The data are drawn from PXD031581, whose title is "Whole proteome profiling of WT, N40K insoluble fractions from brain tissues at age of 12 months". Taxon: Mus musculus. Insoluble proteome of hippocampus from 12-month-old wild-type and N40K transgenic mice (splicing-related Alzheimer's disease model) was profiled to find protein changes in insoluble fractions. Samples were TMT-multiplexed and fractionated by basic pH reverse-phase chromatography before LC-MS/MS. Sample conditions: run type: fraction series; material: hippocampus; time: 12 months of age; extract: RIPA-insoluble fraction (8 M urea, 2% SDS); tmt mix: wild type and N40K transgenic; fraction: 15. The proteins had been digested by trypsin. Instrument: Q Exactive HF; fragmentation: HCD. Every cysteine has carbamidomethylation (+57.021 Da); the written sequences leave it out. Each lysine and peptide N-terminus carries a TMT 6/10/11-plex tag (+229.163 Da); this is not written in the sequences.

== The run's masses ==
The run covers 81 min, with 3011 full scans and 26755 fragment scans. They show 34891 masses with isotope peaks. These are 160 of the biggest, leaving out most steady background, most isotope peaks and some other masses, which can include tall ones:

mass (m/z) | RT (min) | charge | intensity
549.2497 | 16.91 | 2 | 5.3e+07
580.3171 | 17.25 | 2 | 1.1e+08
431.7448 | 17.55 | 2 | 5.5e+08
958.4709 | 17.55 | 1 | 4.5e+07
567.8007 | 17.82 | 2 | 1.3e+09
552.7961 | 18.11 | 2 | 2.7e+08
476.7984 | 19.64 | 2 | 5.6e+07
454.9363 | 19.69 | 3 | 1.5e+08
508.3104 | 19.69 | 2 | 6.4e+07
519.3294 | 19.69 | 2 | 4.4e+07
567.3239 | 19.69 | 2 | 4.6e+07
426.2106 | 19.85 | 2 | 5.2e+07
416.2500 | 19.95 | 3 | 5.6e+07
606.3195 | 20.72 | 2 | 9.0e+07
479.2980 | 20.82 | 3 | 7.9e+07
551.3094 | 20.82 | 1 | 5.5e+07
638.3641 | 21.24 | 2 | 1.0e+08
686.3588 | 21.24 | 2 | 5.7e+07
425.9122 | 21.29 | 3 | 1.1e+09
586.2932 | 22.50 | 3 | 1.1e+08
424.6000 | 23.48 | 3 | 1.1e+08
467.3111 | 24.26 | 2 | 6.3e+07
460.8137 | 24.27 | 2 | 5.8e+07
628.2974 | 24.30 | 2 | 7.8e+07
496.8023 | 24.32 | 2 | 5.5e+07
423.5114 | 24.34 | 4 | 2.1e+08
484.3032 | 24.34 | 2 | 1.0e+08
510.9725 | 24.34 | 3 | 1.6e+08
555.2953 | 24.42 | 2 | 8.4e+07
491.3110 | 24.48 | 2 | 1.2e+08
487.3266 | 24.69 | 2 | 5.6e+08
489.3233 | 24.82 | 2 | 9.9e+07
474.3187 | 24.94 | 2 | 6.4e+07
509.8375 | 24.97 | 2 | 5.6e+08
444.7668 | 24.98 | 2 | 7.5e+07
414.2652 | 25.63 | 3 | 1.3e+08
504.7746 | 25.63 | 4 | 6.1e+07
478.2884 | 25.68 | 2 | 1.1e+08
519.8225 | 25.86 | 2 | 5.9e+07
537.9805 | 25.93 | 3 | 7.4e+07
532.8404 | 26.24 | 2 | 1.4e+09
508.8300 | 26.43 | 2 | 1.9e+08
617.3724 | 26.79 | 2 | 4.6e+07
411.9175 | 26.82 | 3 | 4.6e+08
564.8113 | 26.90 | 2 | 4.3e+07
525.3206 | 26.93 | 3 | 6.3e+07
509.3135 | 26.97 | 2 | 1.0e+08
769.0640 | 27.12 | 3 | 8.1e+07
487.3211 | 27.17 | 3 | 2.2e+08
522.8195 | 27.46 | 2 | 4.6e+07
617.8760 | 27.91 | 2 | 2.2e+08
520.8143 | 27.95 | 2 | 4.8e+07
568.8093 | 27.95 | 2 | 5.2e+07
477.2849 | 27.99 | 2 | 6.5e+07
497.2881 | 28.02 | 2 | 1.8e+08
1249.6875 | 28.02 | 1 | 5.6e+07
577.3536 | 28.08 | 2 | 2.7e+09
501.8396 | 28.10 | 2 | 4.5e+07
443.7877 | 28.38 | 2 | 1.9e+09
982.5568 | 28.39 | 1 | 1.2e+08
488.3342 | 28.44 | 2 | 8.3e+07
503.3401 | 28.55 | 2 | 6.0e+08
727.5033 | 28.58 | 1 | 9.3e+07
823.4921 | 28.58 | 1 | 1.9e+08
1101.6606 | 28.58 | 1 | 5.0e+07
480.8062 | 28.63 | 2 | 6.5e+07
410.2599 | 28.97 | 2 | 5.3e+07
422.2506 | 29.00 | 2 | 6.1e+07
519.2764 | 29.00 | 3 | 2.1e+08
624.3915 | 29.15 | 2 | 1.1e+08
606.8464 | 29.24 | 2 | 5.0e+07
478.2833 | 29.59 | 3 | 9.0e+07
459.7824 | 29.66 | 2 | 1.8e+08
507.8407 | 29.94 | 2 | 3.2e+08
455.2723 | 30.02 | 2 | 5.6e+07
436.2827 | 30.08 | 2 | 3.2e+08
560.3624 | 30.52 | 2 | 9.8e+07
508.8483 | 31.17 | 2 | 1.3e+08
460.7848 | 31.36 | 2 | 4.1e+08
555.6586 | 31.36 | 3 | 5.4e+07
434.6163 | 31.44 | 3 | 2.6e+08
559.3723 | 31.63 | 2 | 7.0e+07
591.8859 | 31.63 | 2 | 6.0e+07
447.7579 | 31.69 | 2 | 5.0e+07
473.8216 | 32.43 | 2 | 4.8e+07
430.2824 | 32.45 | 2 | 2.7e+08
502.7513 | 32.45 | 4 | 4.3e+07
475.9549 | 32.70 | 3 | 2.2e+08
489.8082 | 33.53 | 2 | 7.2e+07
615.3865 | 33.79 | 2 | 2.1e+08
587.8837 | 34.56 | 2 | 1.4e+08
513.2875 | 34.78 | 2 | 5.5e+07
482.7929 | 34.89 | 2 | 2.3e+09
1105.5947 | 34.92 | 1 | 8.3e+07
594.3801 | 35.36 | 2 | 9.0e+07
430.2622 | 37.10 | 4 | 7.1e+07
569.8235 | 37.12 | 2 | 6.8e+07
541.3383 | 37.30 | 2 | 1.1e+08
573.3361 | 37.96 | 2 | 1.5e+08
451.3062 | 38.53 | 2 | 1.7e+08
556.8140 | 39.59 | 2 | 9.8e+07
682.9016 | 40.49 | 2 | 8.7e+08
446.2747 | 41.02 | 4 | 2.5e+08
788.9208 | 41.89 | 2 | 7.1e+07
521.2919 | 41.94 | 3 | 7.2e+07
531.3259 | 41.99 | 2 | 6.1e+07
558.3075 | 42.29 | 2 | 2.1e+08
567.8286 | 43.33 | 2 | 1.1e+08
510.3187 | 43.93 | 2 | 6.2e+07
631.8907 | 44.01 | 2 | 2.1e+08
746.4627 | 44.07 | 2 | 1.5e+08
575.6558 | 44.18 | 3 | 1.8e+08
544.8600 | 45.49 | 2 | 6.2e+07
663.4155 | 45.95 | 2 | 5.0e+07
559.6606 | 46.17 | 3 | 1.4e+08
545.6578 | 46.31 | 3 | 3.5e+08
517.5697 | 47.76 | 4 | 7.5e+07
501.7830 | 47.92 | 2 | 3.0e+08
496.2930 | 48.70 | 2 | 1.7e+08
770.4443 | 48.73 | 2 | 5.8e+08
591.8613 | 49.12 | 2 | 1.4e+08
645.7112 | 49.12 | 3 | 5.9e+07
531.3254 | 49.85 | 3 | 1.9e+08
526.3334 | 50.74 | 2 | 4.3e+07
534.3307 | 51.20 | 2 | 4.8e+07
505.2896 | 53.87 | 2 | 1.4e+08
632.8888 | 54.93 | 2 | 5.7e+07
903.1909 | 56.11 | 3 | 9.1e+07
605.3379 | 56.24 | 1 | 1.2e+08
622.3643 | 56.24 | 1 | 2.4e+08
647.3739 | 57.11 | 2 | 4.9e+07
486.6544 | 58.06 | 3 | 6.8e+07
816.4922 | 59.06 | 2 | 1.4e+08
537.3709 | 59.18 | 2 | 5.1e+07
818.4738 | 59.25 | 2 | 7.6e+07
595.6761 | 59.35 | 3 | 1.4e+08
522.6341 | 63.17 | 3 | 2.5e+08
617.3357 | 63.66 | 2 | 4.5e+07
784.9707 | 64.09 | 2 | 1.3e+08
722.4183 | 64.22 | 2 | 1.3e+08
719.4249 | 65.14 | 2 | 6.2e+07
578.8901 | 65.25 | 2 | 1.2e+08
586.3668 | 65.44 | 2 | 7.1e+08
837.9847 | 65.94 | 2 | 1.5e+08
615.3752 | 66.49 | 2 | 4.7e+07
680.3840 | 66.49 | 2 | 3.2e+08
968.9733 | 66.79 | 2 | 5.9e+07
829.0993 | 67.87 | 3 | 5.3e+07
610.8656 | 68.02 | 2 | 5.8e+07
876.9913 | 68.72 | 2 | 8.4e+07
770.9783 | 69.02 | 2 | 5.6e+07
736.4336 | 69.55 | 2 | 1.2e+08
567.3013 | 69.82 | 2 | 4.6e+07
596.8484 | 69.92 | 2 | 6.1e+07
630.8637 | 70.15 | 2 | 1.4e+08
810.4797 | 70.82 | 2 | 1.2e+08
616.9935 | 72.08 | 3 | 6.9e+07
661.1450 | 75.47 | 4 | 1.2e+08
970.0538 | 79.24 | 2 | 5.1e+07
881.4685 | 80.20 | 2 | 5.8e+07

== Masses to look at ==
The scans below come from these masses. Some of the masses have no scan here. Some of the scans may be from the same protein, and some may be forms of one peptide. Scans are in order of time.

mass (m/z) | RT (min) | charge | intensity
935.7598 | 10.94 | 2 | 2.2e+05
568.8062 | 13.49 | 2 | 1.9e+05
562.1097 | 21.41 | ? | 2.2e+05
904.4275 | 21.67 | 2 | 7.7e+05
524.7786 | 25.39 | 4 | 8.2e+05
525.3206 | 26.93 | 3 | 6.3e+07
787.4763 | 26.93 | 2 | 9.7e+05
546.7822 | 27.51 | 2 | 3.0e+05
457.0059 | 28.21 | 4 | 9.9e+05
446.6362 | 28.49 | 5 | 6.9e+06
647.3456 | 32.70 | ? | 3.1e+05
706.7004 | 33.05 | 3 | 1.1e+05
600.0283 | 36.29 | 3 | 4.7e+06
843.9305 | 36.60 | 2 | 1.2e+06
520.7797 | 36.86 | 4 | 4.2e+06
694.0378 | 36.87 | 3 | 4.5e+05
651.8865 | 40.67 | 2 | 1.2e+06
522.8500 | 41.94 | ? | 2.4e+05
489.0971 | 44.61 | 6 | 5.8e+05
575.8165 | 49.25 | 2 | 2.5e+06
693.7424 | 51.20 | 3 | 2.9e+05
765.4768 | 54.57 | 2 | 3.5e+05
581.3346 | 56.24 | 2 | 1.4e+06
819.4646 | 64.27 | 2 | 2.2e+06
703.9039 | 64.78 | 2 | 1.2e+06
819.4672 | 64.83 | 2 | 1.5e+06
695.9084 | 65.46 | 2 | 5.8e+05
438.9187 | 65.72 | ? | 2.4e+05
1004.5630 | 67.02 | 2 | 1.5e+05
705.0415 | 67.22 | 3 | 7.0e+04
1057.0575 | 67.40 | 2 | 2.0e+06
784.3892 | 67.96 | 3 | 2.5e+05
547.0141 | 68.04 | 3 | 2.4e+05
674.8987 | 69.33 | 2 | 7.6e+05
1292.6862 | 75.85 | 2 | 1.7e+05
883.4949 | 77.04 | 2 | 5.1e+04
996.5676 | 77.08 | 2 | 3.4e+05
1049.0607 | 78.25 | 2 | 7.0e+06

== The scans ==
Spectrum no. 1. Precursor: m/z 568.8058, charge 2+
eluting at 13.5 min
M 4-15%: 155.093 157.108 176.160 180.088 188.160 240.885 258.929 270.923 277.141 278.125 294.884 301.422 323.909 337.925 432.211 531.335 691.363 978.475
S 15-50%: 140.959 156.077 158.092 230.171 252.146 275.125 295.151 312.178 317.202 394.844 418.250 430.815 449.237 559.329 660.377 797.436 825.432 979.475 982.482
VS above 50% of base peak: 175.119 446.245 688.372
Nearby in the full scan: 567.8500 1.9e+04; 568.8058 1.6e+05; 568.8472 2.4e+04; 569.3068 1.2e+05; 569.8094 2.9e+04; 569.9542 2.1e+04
Peak annotations:
y1 +R 175.119
y2 +H 312.178
y3 +H 449.237
y5 +IE 691.363
b1 +S 317.202
b2 +E 446.245
b3 +I 559.329
b4 +E 688.372
b5 +H 825.432
y1-H2O 157.108
y1-NH3 158.092
y2-NH3 295.151
y3-NH3 432.211
a2 418.250
a3 531.335
a4 660.377
a5 797.436
HH internal 275.125
tag ion 230.171
Candidate: SEIEHHR
Probability correct: 0.99

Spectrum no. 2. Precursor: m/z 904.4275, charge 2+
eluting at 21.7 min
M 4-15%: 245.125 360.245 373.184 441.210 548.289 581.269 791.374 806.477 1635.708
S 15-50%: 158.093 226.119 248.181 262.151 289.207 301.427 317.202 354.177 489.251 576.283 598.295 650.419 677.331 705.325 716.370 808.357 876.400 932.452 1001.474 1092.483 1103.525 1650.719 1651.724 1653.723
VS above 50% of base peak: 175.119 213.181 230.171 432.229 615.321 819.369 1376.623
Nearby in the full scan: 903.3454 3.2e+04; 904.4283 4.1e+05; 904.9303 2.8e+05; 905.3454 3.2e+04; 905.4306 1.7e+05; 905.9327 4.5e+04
Peak annotations:
y1 +R 175.119
y2 +S 262.151
y5 +PQQ 615.321
y6 +T 716.370
y7 +C 876.400
y9 +NL 1103.525
y12 +GSE 1376.623
b1 +S 317.202
b2 +D 432.229
b3 +G 489.251
b4 +S 576.283
b5 +E 705.325
b6 +N 819.369
b7 +L 932.452
b8 +C 1092.483
y1-NH3 158.093
y2-NH3 245.125
y3-NH3 373.184
y5-NH3 598.295
a1 289.207
a4 548.289
a5 677.331
a6 791.374
PQ internal 226.119
PQQ internal 354.177
PQQS internal 441.210
tag ion 230.171
Candidate: SDGSENLCTPQQSR
Probability correct: 0.99

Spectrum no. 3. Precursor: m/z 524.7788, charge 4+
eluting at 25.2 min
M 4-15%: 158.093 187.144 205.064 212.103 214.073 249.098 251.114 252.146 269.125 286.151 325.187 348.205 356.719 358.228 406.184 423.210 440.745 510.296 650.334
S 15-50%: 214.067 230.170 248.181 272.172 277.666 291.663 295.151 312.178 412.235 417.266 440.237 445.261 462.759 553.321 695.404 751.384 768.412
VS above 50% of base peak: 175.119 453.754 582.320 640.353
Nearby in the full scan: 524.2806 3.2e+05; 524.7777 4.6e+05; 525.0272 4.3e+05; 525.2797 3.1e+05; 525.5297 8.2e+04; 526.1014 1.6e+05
Peak annotations:
y1 +R 175.119
y2 +H 312.178
y3 +Q 440.237
y4 +L 553.321
y5 +S 640.353
y6 +Q 768.412
b2 +AG 358.228
b3 +S 445.261
b4 +H 582.320
b4++ 291.663
b5 +I 695.404
b5++ 348.205
b6++ +Q 412.235
b7++ +T 462.759
y1-NH3 158.093
y2-NH3 295.151
y3-NH3 423.210
y6-NH3 751.384
b7-H2O++ 453.754
b8-H2O++ 510.296
a3 417.266
M[+15.9949]G internal 205.064
tag ion 230.170
Candidate: AGSHIQTLM[+15.9949]GSQSLQHR
Probability correct: 0.99

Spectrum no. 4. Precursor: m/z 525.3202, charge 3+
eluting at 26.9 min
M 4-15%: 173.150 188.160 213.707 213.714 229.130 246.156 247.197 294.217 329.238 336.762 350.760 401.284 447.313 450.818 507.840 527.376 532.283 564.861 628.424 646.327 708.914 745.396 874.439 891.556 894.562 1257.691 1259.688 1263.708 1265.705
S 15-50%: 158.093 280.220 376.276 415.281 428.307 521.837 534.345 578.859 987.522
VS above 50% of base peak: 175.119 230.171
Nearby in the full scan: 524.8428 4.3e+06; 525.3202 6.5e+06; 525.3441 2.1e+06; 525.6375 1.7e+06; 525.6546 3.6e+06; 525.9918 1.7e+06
Peak annotations:
y1 +R 175.119
y2 +A 246.156
y5 +NAT 532.283
y6 +N 646.327
y7 +V 745.396
y8 +E 874.439
y9 +I 987.522
b1++ +K 294.217
b2++ +I 350.760
b3++ +E 415.281
b5++ +VN 521.837
b6++ +N 578.859
y1-NH3 158.093
y2-NH3 229.130
tag ion 230.171
Candidate: KIEVNNATAR
Probability correct: 0.99

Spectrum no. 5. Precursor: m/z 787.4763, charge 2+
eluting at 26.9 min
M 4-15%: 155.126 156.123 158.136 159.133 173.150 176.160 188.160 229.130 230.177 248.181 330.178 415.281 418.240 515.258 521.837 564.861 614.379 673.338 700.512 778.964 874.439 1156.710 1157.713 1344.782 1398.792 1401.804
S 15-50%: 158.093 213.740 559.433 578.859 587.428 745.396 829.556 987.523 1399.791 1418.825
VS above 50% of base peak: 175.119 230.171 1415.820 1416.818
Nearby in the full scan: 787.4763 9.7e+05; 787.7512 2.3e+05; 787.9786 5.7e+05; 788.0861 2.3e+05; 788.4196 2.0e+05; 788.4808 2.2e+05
Same neutral mass as scan 4, at another charge and at about the same time. The peaks in common include scan 4's b5++, b6++, y1, y7, y8 and y9.
Peak annotations:
y1 +R 175.119
y4 +ATA 418.240
y7 +VNN 745.396
y8 +E 874.439
y9 +I 987.523
b1 +K 587.428
b2 +I 700.512
b3 +E 829.556
b5++ +VN 521.837
b6 +N 1156.710
b6++ 578.859
b7++ +A 614.379
y1-NH3 158.093
y2-NH3 229.130
y3-NH3 330.178
y5-NH3 515.258
a1 559.433
precursor-NH3++ 778.964
tag ion 230.171
b6 isotope 1157.713
Candidate: KIEVNNATAR
Probability correct: 0.99

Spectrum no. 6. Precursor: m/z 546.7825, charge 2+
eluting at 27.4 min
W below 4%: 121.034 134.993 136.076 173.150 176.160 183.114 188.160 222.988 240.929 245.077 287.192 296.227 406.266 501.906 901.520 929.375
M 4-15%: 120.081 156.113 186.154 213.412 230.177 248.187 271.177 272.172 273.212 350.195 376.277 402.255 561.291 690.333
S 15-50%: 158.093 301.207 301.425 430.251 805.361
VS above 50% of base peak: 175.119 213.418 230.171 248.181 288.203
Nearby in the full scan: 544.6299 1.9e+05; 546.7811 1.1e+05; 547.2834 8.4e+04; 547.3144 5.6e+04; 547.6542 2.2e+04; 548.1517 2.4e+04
Peak annotations:
y1 +R 175.119
y2 +I 288.203
b1 +A 301.207
b2 +E 430.251
b3 +M 561.291
b4 +E 690.333
b5 +D 805.361
y1-NH3 158.093
y2-NH3 271.177
a1 273.212
a2 402.255
ED internal 245.077
tag ion 230.171
Candidate: AEMEDIR
Probability correct: 0.98

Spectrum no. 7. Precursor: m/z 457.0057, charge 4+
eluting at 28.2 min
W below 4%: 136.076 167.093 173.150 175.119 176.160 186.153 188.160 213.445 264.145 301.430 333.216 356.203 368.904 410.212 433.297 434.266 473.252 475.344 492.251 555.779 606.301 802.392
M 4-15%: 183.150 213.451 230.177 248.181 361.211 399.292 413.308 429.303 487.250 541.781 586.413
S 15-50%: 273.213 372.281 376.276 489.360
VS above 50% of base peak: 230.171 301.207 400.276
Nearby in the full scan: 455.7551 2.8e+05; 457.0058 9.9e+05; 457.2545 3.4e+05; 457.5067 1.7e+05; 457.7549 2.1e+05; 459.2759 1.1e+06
Peak annotations:
y1 +K 376.276
y2 +L 489.360
y3 +P 586.413
b1 +M 361.211
b2 +M 492.251
b5++ +NGR 410.212
b7++ +PG 487.250
b8++ +H 555.779
b5-NH3 802.392
a1 333.216
tag ion 230.171
Candidate: MMNGRPGHEPLK
Probability correct: 0.99

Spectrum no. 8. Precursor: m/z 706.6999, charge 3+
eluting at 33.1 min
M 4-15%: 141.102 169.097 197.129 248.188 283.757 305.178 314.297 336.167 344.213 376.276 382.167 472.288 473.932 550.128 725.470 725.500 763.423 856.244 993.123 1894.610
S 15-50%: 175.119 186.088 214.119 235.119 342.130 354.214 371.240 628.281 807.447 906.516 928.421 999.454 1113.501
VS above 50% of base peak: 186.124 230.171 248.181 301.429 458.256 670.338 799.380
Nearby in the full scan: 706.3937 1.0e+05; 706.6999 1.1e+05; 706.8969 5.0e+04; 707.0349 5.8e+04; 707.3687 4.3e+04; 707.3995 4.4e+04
Peak annotations:
y1 +R 175.119
y3 +PV 371.240
y3++ 186.124
y4 +T 472.288
y5++ +H 305.178
y7 +TP 807.447
y8 +V 906.516
b1 +N 344.213
b2 +N 458.256
b4 +PD 670.338
b5 +E 799.380
b6 +E 928.421
b7 +A 999.454
b8 +N 1113.501
y3-NH3 354.214
AN internal 186.088
PV internal 197.129
NV internal 214.119
PH internal 235.119
TPH internal 336.167
PDE internal 342.130
tag ion 230.171
Candidate: NNPDEEANVVTPHTPVR
Probability correct: 0.99

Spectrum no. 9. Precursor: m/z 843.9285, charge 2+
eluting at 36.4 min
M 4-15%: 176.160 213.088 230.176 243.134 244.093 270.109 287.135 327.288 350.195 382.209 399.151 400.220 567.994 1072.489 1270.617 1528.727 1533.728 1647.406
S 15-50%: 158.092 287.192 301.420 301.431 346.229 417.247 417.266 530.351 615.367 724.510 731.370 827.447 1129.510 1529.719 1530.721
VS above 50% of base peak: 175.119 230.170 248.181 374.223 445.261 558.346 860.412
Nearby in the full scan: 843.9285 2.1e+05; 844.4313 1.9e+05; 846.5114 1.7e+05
Peak annotations:
y1 +R 175.119
y3 +LE 417.247
y7 731.370
y8 +E 860.412
y10 +PD 1072.489
y11 +G 1129.510
b1 +G 287.192
b2 +S 374.223
b3 +A 445.261
b4 +L 558.346
b5 +G 615.367
b7 +PD 827.447
b12 1270.617
y1-NH3 158.092
y2-NH3 287.135
y3-NH3 400.220
a2 346.229
a3 417.266
a4 530.351
PD internal 213.088
EL internal 243.134
GGE internal 244.093
GPD internal 270.109
GPDE internal 399.151
tag ion 230.170
Candidate: GSALGPDEAGGELER
Probability correct: 0.99

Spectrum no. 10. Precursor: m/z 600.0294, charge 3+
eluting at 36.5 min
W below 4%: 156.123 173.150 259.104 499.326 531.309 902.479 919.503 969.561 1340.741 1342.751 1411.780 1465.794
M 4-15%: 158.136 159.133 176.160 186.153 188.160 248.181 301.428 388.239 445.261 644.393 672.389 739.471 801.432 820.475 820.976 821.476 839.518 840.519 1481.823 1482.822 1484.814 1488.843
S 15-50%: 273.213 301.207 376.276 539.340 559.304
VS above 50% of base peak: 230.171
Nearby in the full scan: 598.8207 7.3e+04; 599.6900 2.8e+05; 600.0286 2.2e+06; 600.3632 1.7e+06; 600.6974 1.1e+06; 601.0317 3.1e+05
Peak annotations:
y1 +K 376.276
y2 +Y 539.340
y4++ +TK 499.326
b1 +A 301.207
b2 +S 388.239
b3 +G 445.261
b4 +N 559.304
b5 +L 672.389
b6 +E 801.432
b7 +T 902.479
a1 273.213
a4 531.309
a5 644.393
SGN internal 259.104
tag ion 230.171
Candidate: ASGNLETKYK
Probability correct: 0.99

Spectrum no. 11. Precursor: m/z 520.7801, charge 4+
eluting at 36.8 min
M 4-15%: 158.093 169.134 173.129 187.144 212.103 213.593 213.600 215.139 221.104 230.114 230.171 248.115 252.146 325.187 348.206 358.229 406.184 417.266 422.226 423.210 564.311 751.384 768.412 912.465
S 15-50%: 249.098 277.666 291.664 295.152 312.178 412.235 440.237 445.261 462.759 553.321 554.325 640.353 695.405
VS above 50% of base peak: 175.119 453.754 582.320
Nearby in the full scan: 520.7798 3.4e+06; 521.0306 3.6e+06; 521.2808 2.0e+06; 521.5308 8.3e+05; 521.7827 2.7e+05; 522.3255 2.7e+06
Against scan 3, this peptide measures about 15.99 Da lighter. Shared peaks include scan 3's b6++, b7++, y1, y2, y3, y4, y5 and y6.
Peak annotations:
y1 +R 175.119
y2 +H 312.178
y3 +Q 440.237
y4 +L 553.321
y5 +S 640.353
y6 +Q 768.412
y8 +GS 912.465
b2 +AG 358.229
b3 +S 445.261
b4 +H 582.320
b4++ 291.664
b5 +I 695.405
b5++ 348.206
b6++ +Q 412.235
b7++ +T 462.759
y1-NH3 158.093
y2-NH3 295.152
y3-H2O 422.226
y3-NH3 423.210
y6-NH3 751.384
b4-H2O 564.311
b7-H2O++ 453.754
a3 417.266
a4 554.325
TL-CO internal 187.144
QT-H2O internal 212.103
TL internal 215.139
QT internal 230.114
tag ion 230.171
Candidate: AGSHIQTLMGSQSLQHR
Probability correct: 0.99

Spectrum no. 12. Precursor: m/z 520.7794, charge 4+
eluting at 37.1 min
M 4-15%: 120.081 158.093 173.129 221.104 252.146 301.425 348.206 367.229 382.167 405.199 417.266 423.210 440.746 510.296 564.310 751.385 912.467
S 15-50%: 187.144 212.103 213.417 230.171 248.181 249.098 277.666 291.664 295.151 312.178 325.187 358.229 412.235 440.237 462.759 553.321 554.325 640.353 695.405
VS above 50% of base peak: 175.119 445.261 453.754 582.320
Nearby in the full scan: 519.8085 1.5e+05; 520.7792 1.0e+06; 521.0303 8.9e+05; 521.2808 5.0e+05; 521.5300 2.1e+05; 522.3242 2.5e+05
Same precursor as scan 11 and at about the same time. Shared peaks include scan 11's b6++, b7++, y1, y2, y3, y4, y5 and y8.
Peak annotations:
y1 +R 175.119
y2 +H 312.178
y3 +Q 440.237
y4 +L 553.321
y5 +S 640.353
y8 +GSQ 912.467
b2 +AG 358.229
b3 +S 445.261
b4 +H 582.320
b4++ 291.664
b5 +I 695.405
b5++ 348.206
b6++ +Q 412.235
b7++ +T 462.759
y1-NH3 158.093
y2-NH3 295.151
y3-NH3 423.210
y6-NH3 751.385
b4-H2O 564.310
b7-H2O++ 453.754
b8-H2O++ 510.296
a3 417.266
a4 554.325
tag ion 230.171
Candidate: AGSHIQTLMGSQSLQHR
Probability correct: 0.99

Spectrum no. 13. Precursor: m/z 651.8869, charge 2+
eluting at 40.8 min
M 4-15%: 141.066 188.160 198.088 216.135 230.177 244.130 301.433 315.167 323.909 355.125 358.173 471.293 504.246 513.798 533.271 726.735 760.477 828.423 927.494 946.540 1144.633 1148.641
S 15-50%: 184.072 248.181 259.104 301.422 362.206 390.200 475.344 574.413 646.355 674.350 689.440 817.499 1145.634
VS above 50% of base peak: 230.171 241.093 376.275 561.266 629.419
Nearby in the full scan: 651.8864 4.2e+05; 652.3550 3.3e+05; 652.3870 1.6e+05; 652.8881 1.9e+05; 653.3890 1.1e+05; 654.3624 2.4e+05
Peak annotations:
y1 +K 376.275
y2 +V 475.344
y4 +PG 629.419
b1 +C 390.200
b3 +GG 504.246
b4 +G 561.266
b5 +L 674.350
b7 +PG 828.423
b8 +V 927.494
a1 362.206
a4 533.271
a5 646.355
tag ion 230.171
Candidate: CGGGLPGVK
Probability correct: 0.99

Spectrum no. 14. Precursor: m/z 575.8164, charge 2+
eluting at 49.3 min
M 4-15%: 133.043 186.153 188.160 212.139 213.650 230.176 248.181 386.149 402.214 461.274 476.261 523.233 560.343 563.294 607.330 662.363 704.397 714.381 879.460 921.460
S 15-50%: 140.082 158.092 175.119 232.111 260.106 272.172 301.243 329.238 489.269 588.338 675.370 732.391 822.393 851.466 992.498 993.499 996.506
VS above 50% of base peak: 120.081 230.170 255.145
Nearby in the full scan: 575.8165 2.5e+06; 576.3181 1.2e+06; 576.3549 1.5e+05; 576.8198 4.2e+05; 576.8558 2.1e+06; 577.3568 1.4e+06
Peak annotations:
y1 +R 175.119
y2 +P 272.172
y4 +GF 476.261
y5 +S 563.294
y6 +V 662.363
y7 +C 822.393
b1 +V 329.238
b2 +C 489.269
b3 +V 588.338
b4 +S 675.370
b5 +G 732.391
b6 +F 879.460
y1-NH3 158.092
y2-NH3 255.145
y3-NH3 402.214
b5-H2O 714.381
a1 301.243
a2 461.274
a3 560.343
a5 704.397
a6 851.466
CV-CO internal 232.111
CV internal 260.106
imm(F) 120.081
imm(C(cam)) 133.043
tag ion 230.170
Candidate: VCVSGFPR
Probability correct: 0.99

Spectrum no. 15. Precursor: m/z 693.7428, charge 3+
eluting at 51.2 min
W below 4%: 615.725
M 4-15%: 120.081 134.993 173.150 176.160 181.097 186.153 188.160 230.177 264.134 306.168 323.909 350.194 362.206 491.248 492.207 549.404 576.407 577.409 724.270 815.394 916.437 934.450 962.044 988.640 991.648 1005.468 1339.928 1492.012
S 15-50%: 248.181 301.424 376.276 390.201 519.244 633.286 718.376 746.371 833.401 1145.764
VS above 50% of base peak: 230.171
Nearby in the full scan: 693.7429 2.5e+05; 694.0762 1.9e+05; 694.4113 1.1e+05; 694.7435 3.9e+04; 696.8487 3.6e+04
Peak annotations:
y1 +K 376.276
y6 1145.764
b1 +C 390.201
b2 +E 519.244
b3 +N 633.286
b4 +L 746.371
b5 +S 833.401
b6 +T 934.450
b5-H2O 815.394
b6-H2O 916.437
a1 362.206
a2 491.248
a4 718.376
tag ion 230.171
Candidate: CENLSTPTTLKK
Probability correct: 0.99

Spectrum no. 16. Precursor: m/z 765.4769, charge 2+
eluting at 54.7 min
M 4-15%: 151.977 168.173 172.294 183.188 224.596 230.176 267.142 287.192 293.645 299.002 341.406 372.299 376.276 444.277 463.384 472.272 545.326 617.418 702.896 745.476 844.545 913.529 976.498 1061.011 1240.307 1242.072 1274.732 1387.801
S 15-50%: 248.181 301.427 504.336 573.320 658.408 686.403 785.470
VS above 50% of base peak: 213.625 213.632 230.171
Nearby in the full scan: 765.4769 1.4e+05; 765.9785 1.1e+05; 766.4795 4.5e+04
Peak annotations:
y1 +K 376.276
y2 +Q 504.336
y3 +L 617.418
y4 +Q 745.476
y5 +V 844.545
b1 +G 287.192
b3 +GQ 472.272
b4 +T 573.320
b5 +I 686.403
b6 +V 785.470
b7 +Q 913.529
a3 444.277
a4 545.326
a5 658.408
tag ion 230.171
Candidate: GGQTIVQLQK
Probability correct: 0.99

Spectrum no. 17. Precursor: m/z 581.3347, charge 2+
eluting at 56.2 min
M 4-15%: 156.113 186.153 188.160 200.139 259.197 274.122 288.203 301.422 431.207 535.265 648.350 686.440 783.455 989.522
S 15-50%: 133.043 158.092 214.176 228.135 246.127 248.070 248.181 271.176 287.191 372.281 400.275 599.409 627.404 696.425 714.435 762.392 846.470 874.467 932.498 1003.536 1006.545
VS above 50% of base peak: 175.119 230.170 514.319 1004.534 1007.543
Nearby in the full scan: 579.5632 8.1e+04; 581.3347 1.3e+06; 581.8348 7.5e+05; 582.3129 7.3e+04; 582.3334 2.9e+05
Peak annotations:
y1 +R 175.119
y2 +I 288.203
y4 +SC 535.265
y5 +L 648.350
y6 +N 762.392
b1 +G 287.191
b2 +I 400.275
b3 +N 514.319
b4 +L 627.404
b5 +S 714.435
b6 +C 874.467
y1-NH3 158.092
y2-NH3 271.176
y3-NH3 431.207
b5-H2O 696.425
a1 259.197
a2 372.281
a4 599.409
a5 686.440
a6 846.470
IN-CO internal 200.139
IN internal 228.135
CI-CO internal 246.127
SC internal 248.070
CI internal 274.122
imm(C(cam)) 133.043
tag ion 230.170
Candidate: GINLSCIR
Probability correct: 0.99

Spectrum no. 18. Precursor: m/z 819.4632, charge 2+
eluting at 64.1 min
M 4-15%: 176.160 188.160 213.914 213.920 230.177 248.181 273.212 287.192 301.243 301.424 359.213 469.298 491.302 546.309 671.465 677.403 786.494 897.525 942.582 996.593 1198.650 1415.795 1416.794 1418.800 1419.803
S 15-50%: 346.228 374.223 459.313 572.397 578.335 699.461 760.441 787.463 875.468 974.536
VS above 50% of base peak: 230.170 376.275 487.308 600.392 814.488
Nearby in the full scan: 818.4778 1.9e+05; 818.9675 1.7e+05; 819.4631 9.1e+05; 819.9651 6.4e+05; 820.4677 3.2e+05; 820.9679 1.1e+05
Peak annotations:
y1 +K 376.275
y2 +D 491.302
y3 +S 578.335
y4 +V 677.403
b1 +G 287.192
b2 +S 374.223
b3 +L 487.308
b4 +I 600.392
b5 +V 699.461
b6 +D 814.488
y5-CH4SO 760.441
y6-CH4SO 875.468
y7-CH4SO 974.536
b3-H2O 469.298
b7-CH4SO 897.525
b8-CH4SO 996.593
b10-CH4SO 1198.650
a2 346.228
a3 459.313
a4 572.397
a5 671.465
a6 786.494
precursor-CH4SO++ 787.463
tag ion 230.170
Candidate: GSLIVDM[+15.9949]VSDK
Probability correct: 0.99

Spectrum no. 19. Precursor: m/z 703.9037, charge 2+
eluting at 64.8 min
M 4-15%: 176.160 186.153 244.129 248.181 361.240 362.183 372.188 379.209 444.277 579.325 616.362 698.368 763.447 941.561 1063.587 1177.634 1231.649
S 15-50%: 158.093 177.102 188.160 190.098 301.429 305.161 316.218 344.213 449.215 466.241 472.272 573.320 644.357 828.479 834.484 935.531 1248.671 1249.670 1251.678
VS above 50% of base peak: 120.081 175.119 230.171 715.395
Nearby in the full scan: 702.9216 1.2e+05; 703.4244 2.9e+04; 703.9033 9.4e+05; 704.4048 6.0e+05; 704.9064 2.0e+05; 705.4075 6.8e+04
Peak annotations:
y1 +R 175.119
y3 +GF 379.209
y4 +S 466.241
y5 +I 579.325
y7 +AL 763.447
y8 +A 834.484
y9 +T 935.531
y10 +Q 1063.587
b1 +N 344.213
b2 +Q 472.272
b3 +T 573.320
b4 +A 644.357
b5 +A 715.395
b6 +L 828.479
b7 +I 941.561
y1-NH3 158.093
y2-NH3 305.161
y3-NH3 362.183
y4-NH3 449.215
b5-NH3 698.368
a1 316.218
a2 444.277
a4 616.362
TAA internal 244.129
QTAA internal 372.188
imm(F) 120.081
tag ion 230.171
Candidate: NQTAALISGFR
Probability correct: 0.99

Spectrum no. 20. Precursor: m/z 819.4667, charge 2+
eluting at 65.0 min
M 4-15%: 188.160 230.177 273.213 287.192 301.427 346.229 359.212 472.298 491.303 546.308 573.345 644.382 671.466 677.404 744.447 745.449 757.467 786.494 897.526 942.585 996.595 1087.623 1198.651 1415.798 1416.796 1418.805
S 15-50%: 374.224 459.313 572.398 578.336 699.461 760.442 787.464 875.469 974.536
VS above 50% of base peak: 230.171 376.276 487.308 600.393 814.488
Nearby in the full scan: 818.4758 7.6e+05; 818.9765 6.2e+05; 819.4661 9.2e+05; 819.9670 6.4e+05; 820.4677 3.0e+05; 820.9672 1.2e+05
The same precursor as scan 18. Recurring here: that scan's b3, b4, b5, b6, y1, y2, y3 and y4.
Peak annotations:
y1 +K 376.276
y2 +D 491.303
y3 +S 578.336
y4 +V 677.404
b1 +G 287.192
b2 +S 374.224
b3 +L 487.308
b4 +I 600.393
b5 +V 699.461
b6 +D 814.488
y5-CH4SO 760.442
y6-CH4SO 875.469
y7-CH4SO 974.536
y8-CH4SO 1087.623
b7-CH4SO 897.526
b8-CH4SO 996.595
b10-CH4SO 1198.651
a2 346.229
a3 459.313
a4 572.398
a5 671.466
a6 786.494
precursor-CH4SO++ 787.464
tag ion 230.171
Candidate: GSLIVDM[+15.9949]VSDK
Probability correct: 0.99

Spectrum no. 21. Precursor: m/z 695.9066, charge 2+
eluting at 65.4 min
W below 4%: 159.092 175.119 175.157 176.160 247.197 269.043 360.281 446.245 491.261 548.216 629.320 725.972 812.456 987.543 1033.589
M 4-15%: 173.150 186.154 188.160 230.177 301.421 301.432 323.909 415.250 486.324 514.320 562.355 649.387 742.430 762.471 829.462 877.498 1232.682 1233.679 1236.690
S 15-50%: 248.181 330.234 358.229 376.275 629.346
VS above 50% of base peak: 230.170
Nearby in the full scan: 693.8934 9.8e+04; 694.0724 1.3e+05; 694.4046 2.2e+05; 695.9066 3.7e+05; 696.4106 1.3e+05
Peak annotations:
y1 +K 376.275
y2 +W 562.355
y3 +S 649.387
y4 +L 762.471
y5 +D 877.498
y7 +GV 1033.589
b1 +Q 358.229
b2 +G 415.250
b3 +V 514.320
b4 +D 629.346
b5 +L 742.430
b6 +S 829.462
a1 330.234
a3 486.324
imm(W) 159.092
tag ion 230.170
Candidate: QGVDLSWK
Probability correct: 0.90

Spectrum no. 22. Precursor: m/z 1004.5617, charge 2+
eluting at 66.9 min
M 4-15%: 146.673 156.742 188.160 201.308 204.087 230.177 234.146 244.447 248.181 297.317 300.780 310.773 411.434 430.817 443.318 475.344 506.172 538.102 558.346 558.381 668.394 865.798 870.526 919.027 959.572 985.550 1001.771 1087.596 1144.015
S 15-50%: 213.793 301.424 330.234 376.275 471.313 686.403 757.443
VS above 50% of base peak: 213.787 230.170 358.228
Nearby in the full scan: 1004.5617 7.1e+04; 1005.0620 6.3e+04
Peak annotations:
y1 +K 376.275
y2 +V 475.344
b1 +Q 358.228
b2 +L 471.313
b3 +S 558.346
b4 +Q 686.403
b5 +A 757.443
b6 +L 870.526
b7 +D 985.550
y3-CH4SO 558.381
y7-CH4SO 959.572
b4-H2O 668.394
a1 330.234
a2 443.318
tag ion 230.170
Candidate: QLSQALDTSNVM[+15.9949]VK
Probability correct: 0.99

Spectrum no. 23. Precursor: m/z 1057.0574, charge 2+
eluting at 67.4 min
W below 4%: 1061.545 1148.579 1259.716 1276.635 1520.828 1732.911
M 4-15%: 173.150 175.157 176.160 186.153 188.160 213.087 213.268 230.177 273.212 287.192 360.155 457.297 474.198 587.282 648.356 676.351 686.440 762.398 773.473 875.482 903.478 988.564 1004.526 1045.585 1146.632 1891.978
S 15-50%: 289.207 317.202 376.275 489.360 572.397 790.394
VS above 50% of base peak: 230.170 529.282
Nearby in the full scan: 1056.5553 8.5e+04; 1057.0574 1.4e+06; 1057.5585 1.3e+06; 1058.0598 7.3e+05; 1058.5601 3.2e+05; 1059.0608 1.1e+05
Peak annotations:
y1 +K 376.275
y2 +L 489.360
b1 +S 317.202
b3 +PD 529.282
b4 +F 676.351
b5 +N 790.394
b6 +L 903.478
b7 +T 1004.526
b8 +G 1061.545
b9 +S 1148.579
b10 +Q 1276.635
y3-CH4SO 572.397
y4-CH4SO 686.440
y5-CH4SO 773.473
y7-CH4SO 988.564
y8-CH4SO 1045.585
y9-CH4SO 1146.632
y10-CH4SO 1259.716
y12-CH4SO 1520.828
y14-CH4SO 1732.911
a1 289.207
a4 648.356
a5 762.398
a6 875.482
PD internal 213.087
PDF internal 360.155
PDFN internal 474.198
PDFNL internal 587.282
tag ion 230.170
Candidate: SPDFNLTGSQSNM[+15.9949]LK
Probability correct: 0.99

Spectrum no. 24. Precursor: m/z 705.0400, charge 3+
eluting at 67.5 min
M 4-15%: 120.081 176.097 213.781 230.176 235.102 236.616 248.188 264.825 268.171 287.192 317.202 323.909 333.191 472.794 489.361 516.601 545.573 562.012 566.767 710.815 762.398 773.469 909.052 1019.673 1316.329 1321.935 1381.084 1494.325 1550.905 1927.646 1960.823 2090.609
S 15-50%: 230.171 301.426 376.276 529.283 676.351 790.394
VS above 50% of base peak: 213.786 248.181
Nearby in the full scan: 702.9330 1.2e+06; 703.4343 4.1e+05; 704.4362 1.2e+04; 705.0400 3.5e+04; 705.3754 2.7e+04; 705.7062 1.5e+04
Same neutral mass as scan 23, in a different charge state and at about the same time. Recurring here: scan 23's b1, b3, b4, b5, y1 and y2.
Peak annotations:
y1 +K 376.276
y2 +L 489.361
b1 +S 317.202
b3 +PD 529.283
b4 +F 676.351
b5 +N 790.394
y5-CH4SO 773.469
a5 762.398
imm(F) 120.081
tag ion 230.171
Candidate: SPDFNLTGSQSNM[+15.9949]LK
Probability correct: 0.90

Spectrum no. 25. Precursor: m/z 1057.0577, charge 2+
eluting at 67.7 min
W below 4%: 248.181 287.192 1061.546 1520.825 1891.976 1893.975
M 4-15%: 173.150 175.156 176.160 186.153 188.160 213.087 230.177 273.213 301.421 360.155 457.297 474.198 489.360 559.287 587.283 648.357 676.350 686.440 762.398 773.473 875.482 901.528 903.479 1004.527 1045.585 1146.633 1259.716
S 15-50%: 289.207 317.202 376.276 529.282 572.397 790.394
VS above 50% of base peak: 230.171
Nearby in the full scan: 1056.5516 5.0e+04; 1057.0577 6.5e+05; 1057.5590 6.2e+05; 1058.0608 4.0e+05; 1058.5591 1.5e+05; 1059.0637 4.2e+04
The same precursor as scan 23 and at about the same time. Shared peaks include that scan's b3, b4, b5, b6, b7, b8, y1 and y2.
Peak annotations:
y1 +K 376.276
y2 +L 489.360
b1 +S 317.202
b3 +PD 529.282
b4 +F 676.350
b5 +N 790.394
b6 +L 903.479
b7 +T 1004.527
b8 +G 1061.546
y3-CH4SO 572.397
y4-CH4SO 686.440
y5-CH4SO 773.473
y6-CH4SO 901.528
y8-CH4SO 1045.585
y9-CH4SO 1146.633
y10-CH4SO 1259.716
y12-CH4SO 1520.825
a1 289.207
a4 648.357
a5 762.398
a6 875.482
PD internal 213.087
PDF internal 360.155
PDFN internal 474.198
PDFNL internal 587.283
tag ion 230.171
Candidate: SPDFNLTGSQSNM[+15.9949]LK
Probability correct: 0.99

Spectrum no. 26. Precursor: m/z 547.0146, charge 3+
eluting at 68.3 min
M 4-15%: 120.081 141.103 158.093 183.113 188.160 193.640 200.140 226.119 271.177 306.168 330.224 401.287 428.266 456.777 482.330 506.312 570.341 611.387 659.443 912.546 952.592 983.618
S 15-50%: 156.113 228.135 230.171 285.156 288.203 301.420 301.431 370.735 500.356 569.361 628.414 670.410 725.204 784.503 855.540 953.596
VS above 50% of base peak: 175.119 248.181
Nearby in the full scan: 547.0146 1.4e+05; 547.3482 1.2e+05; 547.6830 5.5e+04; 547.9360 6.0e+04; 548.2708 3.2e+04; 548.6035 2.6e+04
Peak annotations:
y1 +R 175.119
y2 +L 288.203
y3 +I 401.287
y4 +V 500.356
y5 +Q 628.414
y9 952.592
b1++ +R 193.640
b6++ 428.266
b7 +G 912.546
b7++ 456.777
b8++ +V 506.312
b9++ +Q 570.341
y1-NH3 158.093
y2-NH3 271.177
y5-NH3 611.387
b2-NH3 482.330
b3-NH3 569.361
b4-NH3 670.410
VQ-CO internal 200.140
PAG internal 226.119
VQ internal 228.135
GVQ internal 285.156
tag ion 230.171
Candidate: RLSTPAGVQVILR
Probability correct: 0.99

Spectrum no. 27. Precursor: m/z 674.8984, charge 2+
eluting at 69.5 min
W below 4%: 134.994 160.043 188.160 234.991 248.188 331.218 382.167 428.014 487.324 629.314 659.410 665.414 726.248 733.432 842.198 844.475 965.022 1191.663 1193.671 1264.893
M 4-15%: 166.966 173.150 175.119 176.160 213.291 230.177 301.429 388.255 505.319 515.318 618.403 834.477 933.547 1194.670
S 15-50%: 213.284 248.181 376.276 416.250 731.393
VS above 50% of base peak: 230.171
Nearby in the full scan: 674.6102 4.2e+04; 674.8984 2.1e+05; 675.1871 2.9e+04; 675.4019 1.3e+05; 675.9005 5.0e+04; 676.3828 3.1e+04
Peak annotations:
y1 +K 376.276
y2 +E 505.319
y3 +I 618.403
y4 +D 733.432
y5 +T 834.477
y6 +V 933.547
b1 +W 416.250
b2 +V 515.318
b4 +TD 731.393
b5 +I 844.475
a1 388.255
a2 487.324
tag ion 230.171
Candidate: WVTDIEK
Probability correct: 0.99

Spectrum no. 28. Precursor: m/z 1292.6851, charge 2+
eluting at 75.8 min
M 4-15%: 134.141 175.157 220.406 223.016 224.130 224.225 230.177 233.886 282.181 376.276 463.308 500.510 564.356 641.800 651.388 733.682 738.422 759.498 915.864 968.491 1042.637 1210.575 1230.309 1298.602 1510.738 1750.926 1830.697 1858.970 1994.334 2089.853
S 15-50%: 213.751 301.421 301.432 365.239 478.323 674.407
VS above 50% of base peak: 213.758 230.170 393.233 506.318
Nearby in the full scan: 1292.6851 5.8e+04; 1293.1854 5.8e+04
Peak annotations:
y1 +K 376.276
y2 +S 463.308
y3 +T 564.356
y4 +S 651.388
y5 +S 738.422
y9 1210.575
b1 +Y 393.233
b2 +L 506.318
b4 +PA 674.407
a1 365.239
a2 478.323
LPA internal 282.181
tag ion 230.170
Candidate: YLPAITSTPTVNENDSSTSK at M+1
Probability correct: 0.90

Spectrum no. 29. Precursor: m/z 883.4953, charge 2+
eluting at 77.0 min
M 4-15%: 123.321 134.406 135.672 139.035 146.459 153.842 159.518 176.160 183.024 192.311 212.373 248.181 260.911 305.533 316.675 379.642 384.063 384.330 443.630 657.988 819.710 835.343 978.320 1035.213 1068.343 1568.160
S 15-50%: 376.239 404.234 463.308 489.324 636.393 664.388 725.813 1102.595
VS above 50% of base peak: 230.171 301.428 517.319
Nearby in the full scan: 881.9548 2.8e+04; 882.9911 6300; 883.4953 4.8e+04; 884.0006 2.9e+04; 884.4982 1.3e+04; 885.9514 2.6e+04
Peak annotations:
y2 +SK 463.308
y8 1102.595
b2 +SS 404.234
b3 +L 517.319
b4 +F 664.388
a2 376.239
a3 489.324
a4 636.393
tag ion 230.171
Candidate: SSLFPQGLEDSK
Probability correct: 0.90

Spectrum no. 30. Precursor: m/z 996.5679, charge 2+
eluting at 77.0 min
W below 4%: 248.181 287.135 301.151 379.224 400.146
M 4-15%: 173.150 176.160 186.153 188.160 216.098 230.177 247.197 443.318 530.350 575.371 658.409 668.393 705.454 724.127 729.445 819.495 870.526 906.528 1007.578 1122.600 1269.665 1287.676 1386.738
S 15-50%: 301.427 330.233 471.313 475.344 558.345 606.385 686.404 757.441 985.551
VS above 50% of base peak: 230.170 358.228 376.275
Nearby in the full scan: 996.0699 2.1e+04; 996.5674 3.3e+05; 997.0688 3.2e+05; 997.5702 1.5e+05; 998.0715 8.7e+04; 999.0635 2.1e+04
Relative to scan 22, this peptide measures about 15.99 Da lighter. Recurring here: scan 22's b2, b3, b4, b5, b6, b7, y1 and y2.
Peak annotations:
y1 +K 376.275
y2 +V 475.344
y3 +M 606.385
y4 +V 705.454
y5 +N 819.495
y6 +S 906.528
y7 +T 1007.578
y8 +D 1122.600
b1 +Q 358.228
b2 +L 471.313
b3 +S 558.345
b4 +Q 686.404
b5 +A 757.441
b6 +L 870.526
b7 +D 985.551
b10 +TSN 1287.676
b11 +V 1386.738
b4-H2O 668.393
b10-H2O 1269.665
a1 330.233
a2 443.318
a3 530.350
a4 658.409
a5 729.445
SQ internal 216.098
SQA internal 287.135
SNV internal 301.151
tag ion 230.170
Candidate: QLSQALDTSNVMVK
Probability correct: 0.99

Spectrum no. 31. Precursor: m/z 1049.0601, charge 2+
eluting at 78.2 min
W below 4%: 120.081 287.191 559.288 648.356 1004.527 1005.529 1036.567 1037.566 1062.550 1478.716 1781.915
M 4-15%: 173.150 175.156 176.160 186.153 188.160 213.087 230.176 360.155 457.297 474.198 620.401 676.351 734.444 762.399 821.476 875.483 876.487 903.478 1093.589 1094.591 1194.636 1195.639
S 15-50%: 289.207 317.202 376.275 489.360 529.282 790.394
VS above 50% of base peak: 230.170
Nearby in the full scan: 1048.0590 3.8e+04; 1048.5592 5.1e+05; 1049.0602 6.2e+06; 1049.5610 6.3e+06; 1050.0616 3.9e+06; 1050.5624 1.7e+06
Compared with scan 24, this peptide measures about 15.99 Da lighter. Shared peaks include that scan's b1, b3, b4, b5, y1 and y2.
Peak annotations:
y1 +K 376.275
y2 +L 489.360
y3 +M 620.401
y4 +N 734.444
y5 +S 821.476
y7 +SQ 1036.567
y8 +G 1093.589
y9 +T 1194.636
b1 +S 317.202
b3 +PD 529.282
b4 +F 676.351
b5 +N 790.394
b6 +L 903.478
b7 +T 1004.527
a1 289.207
a4 648.356
a5 762.399
a6 875.483
PD internal 213.087
PDF internal 360.155
PDFN internal 474.198
imm(F) 120.081
tag ion 230.170
a6 isotope 876.487
b7 isotope 1005.529
y7 isotope 1037.566
y8 isotope 1094.591
y9 isotope 1195.639
Candidate: SPDFNLTGSQSNMLK
Probability correct: 0.99

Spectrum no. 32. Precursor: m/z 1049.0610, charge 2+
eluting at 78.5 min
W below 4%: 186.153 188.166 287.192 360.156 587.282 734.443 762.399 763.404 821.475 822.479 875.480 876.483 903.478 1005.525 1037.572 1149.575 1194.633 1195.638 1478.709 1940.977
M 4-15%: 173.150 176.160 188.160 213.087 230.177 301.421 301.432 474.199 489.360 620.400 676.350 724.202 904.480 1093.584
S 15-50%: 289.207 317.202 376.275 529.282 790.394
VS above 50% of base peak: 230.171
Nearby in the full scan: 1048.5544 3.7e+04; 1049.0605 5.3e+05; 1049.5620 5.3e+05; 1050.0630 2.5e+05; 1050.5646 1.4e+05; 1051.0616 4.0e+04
The same precursor as scan 31 and at about the same time. Recurring here: that scan's b6, y1, y2, y3, y4, y5, y8 and y9.
Peak annotations:
y1 +K 376.275
y2 +L 489.360
y3 +M 620.400
y4 +N 734.443
y5 +S 821.475
y8 +GSQ 1093.584
y9 +T 1194.633
b1 +S 317.202
b3 +PD 529.282
b4 +F 676.350
b5 +N 790.394
b6 +L 903.478
a1 289.207
a5 762.399
a6 875.480
PD internal 213.087
PDF internal 360.156
PDFN internal 474.199
PDFNL internal 587.282
tag ion 230.171
y9 isotope 1195.638
Candidate: SPDFNLTGSQSNMLK
Probability correct: 0.99

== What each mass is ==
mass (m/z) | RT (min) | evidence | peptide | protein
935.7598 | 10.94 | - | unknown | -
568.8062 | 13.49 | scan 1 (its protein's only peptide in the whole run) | SEIEHHR | Kiaa1549 (rests on one peptide)
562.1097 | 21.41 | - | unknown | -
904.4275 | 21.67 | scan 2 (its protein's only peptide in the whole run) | SDGSENLCTPQQSR | Pcm1 (rests on one peptide)
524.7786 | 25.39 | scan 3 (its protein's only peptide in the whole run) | AGSHIQTLM[+15.9949]GSQSLQHR | Lrrc7 (rests on one peptide)
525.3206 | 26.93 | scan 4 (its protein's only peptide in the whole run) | KIEVNNATAR | Rbfox1 (or a close relative) (rests on one peptide)
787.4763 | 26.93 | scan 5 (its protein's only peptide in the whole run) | KIEVNNATAR | Rbfox1 (or a close relative) (rests on one peptide)
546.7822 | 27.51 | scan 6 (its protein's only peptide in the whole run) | AEMEDIR | Mtcl1 (rests on one peptide)
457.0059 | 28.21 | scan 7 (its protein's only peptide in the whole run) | MMNGRPGHEPLK | Ndufc2 (rests on one peptide)
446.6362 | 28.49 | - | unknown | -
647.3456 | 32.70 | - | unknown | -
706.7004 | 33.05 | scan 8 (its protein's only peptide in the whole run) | NNPDEEANVVTPHTPVR | Rb1 (rests on one peptide)
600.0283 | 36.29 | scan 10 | ASGNLETKYK | Vdac3
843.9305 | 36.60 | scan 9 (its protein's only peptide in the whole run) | GSALGPDEAGGELER | Ppfia3 (rests on one peptide)
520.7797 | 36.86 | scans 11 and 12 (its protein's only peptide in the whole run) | AGSHIQTLMGSQSLQHR | Lrrc7 (rests on one peptide)
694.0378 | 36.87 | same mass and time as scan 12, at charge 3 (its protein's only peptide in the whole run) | AGSHIQTLMGSQSLQHR | Lrrc7 (rests on one peptide)
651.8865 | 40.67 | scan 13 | CGGGLPGVK | Bcan
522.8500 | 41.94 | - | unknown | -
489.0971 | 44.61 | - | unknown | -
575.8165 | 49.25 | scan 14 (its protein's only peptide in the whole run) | VCVSGFPR | Hycc2 (rests on one peptide)
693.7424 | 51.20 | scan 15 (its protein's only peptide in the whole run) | CENLSTPTTLKK | Htt (rests on one peptide)
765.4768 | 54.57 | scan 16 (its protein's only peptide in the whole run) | GGQTIVQLQK | Nova2 (or a close relative) (rests on one peptide)
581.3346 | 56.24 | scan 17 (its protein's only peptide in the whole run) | GINLSCIR | Dip2b (rests on one peptide)
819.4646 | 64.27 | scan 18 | GSLIVDM[+15.9949]VSDK | Grin2a
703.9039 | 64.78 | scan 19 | NQTAALISGFR | Ube3b
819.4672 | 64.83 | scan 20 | GSLIVDM[+15.9949]VSDK | Grin2a
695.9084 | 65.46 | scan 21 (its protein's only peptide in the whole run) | QGVDLSWK | Pgap1 (rests on one peptide)
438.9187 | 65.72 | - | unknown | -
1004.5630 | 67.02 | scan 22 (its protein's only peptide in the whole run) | QLSQALDTSNVM[+15.9949]VK | Inf2 (rests on one peptide)
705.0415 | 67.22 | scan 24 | SPDFNLTGSQSNM[+15.9949]LK | Grin2a
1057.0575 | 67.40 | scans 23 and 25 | SPDFNLTGSQSNM[+15.9949]LK | Grin2a
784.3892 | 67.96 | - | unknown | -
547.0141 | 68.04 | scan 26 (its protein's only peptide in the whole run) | RLSTPAGVQVILR | Mrpl34 (rests on one peptide)
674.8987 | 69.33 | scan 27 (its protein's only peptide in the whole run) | WVTDIEK | Ttll1 (rests on one peptide)
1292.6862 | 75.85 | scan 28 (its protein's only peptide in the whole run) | YLPAITSTPTVNENDSSTSK at M+1 | Pcm1 (rests on one peptide)
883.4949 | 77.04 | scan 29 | SSLFPQGLEDSK | Grin2a
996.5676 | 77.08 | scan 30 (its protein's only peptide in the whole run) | QLSQALDTSNVMVK | Inf2 (rests on one peptide)
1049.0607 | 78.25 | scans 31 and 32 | SPDFNLTGSQSNMLK | Grin2a

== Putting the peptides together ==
- Scans 2 and 28: 2 peptides of Pericentriolar material 1 protein (Pcm1, Q9R0L6). These scans cover residues 786-805 and 867-880 of its 2025 residues.
- Scans 18, 20, 23, 24, 25, 29, 31 and 32: 3 peptides of Glutamate receptor ionotropic, NMDA 2A (Grin2a, P35436). These scans cover residues 882-896, 928-938 and 1341-1352 of its 1464 residues.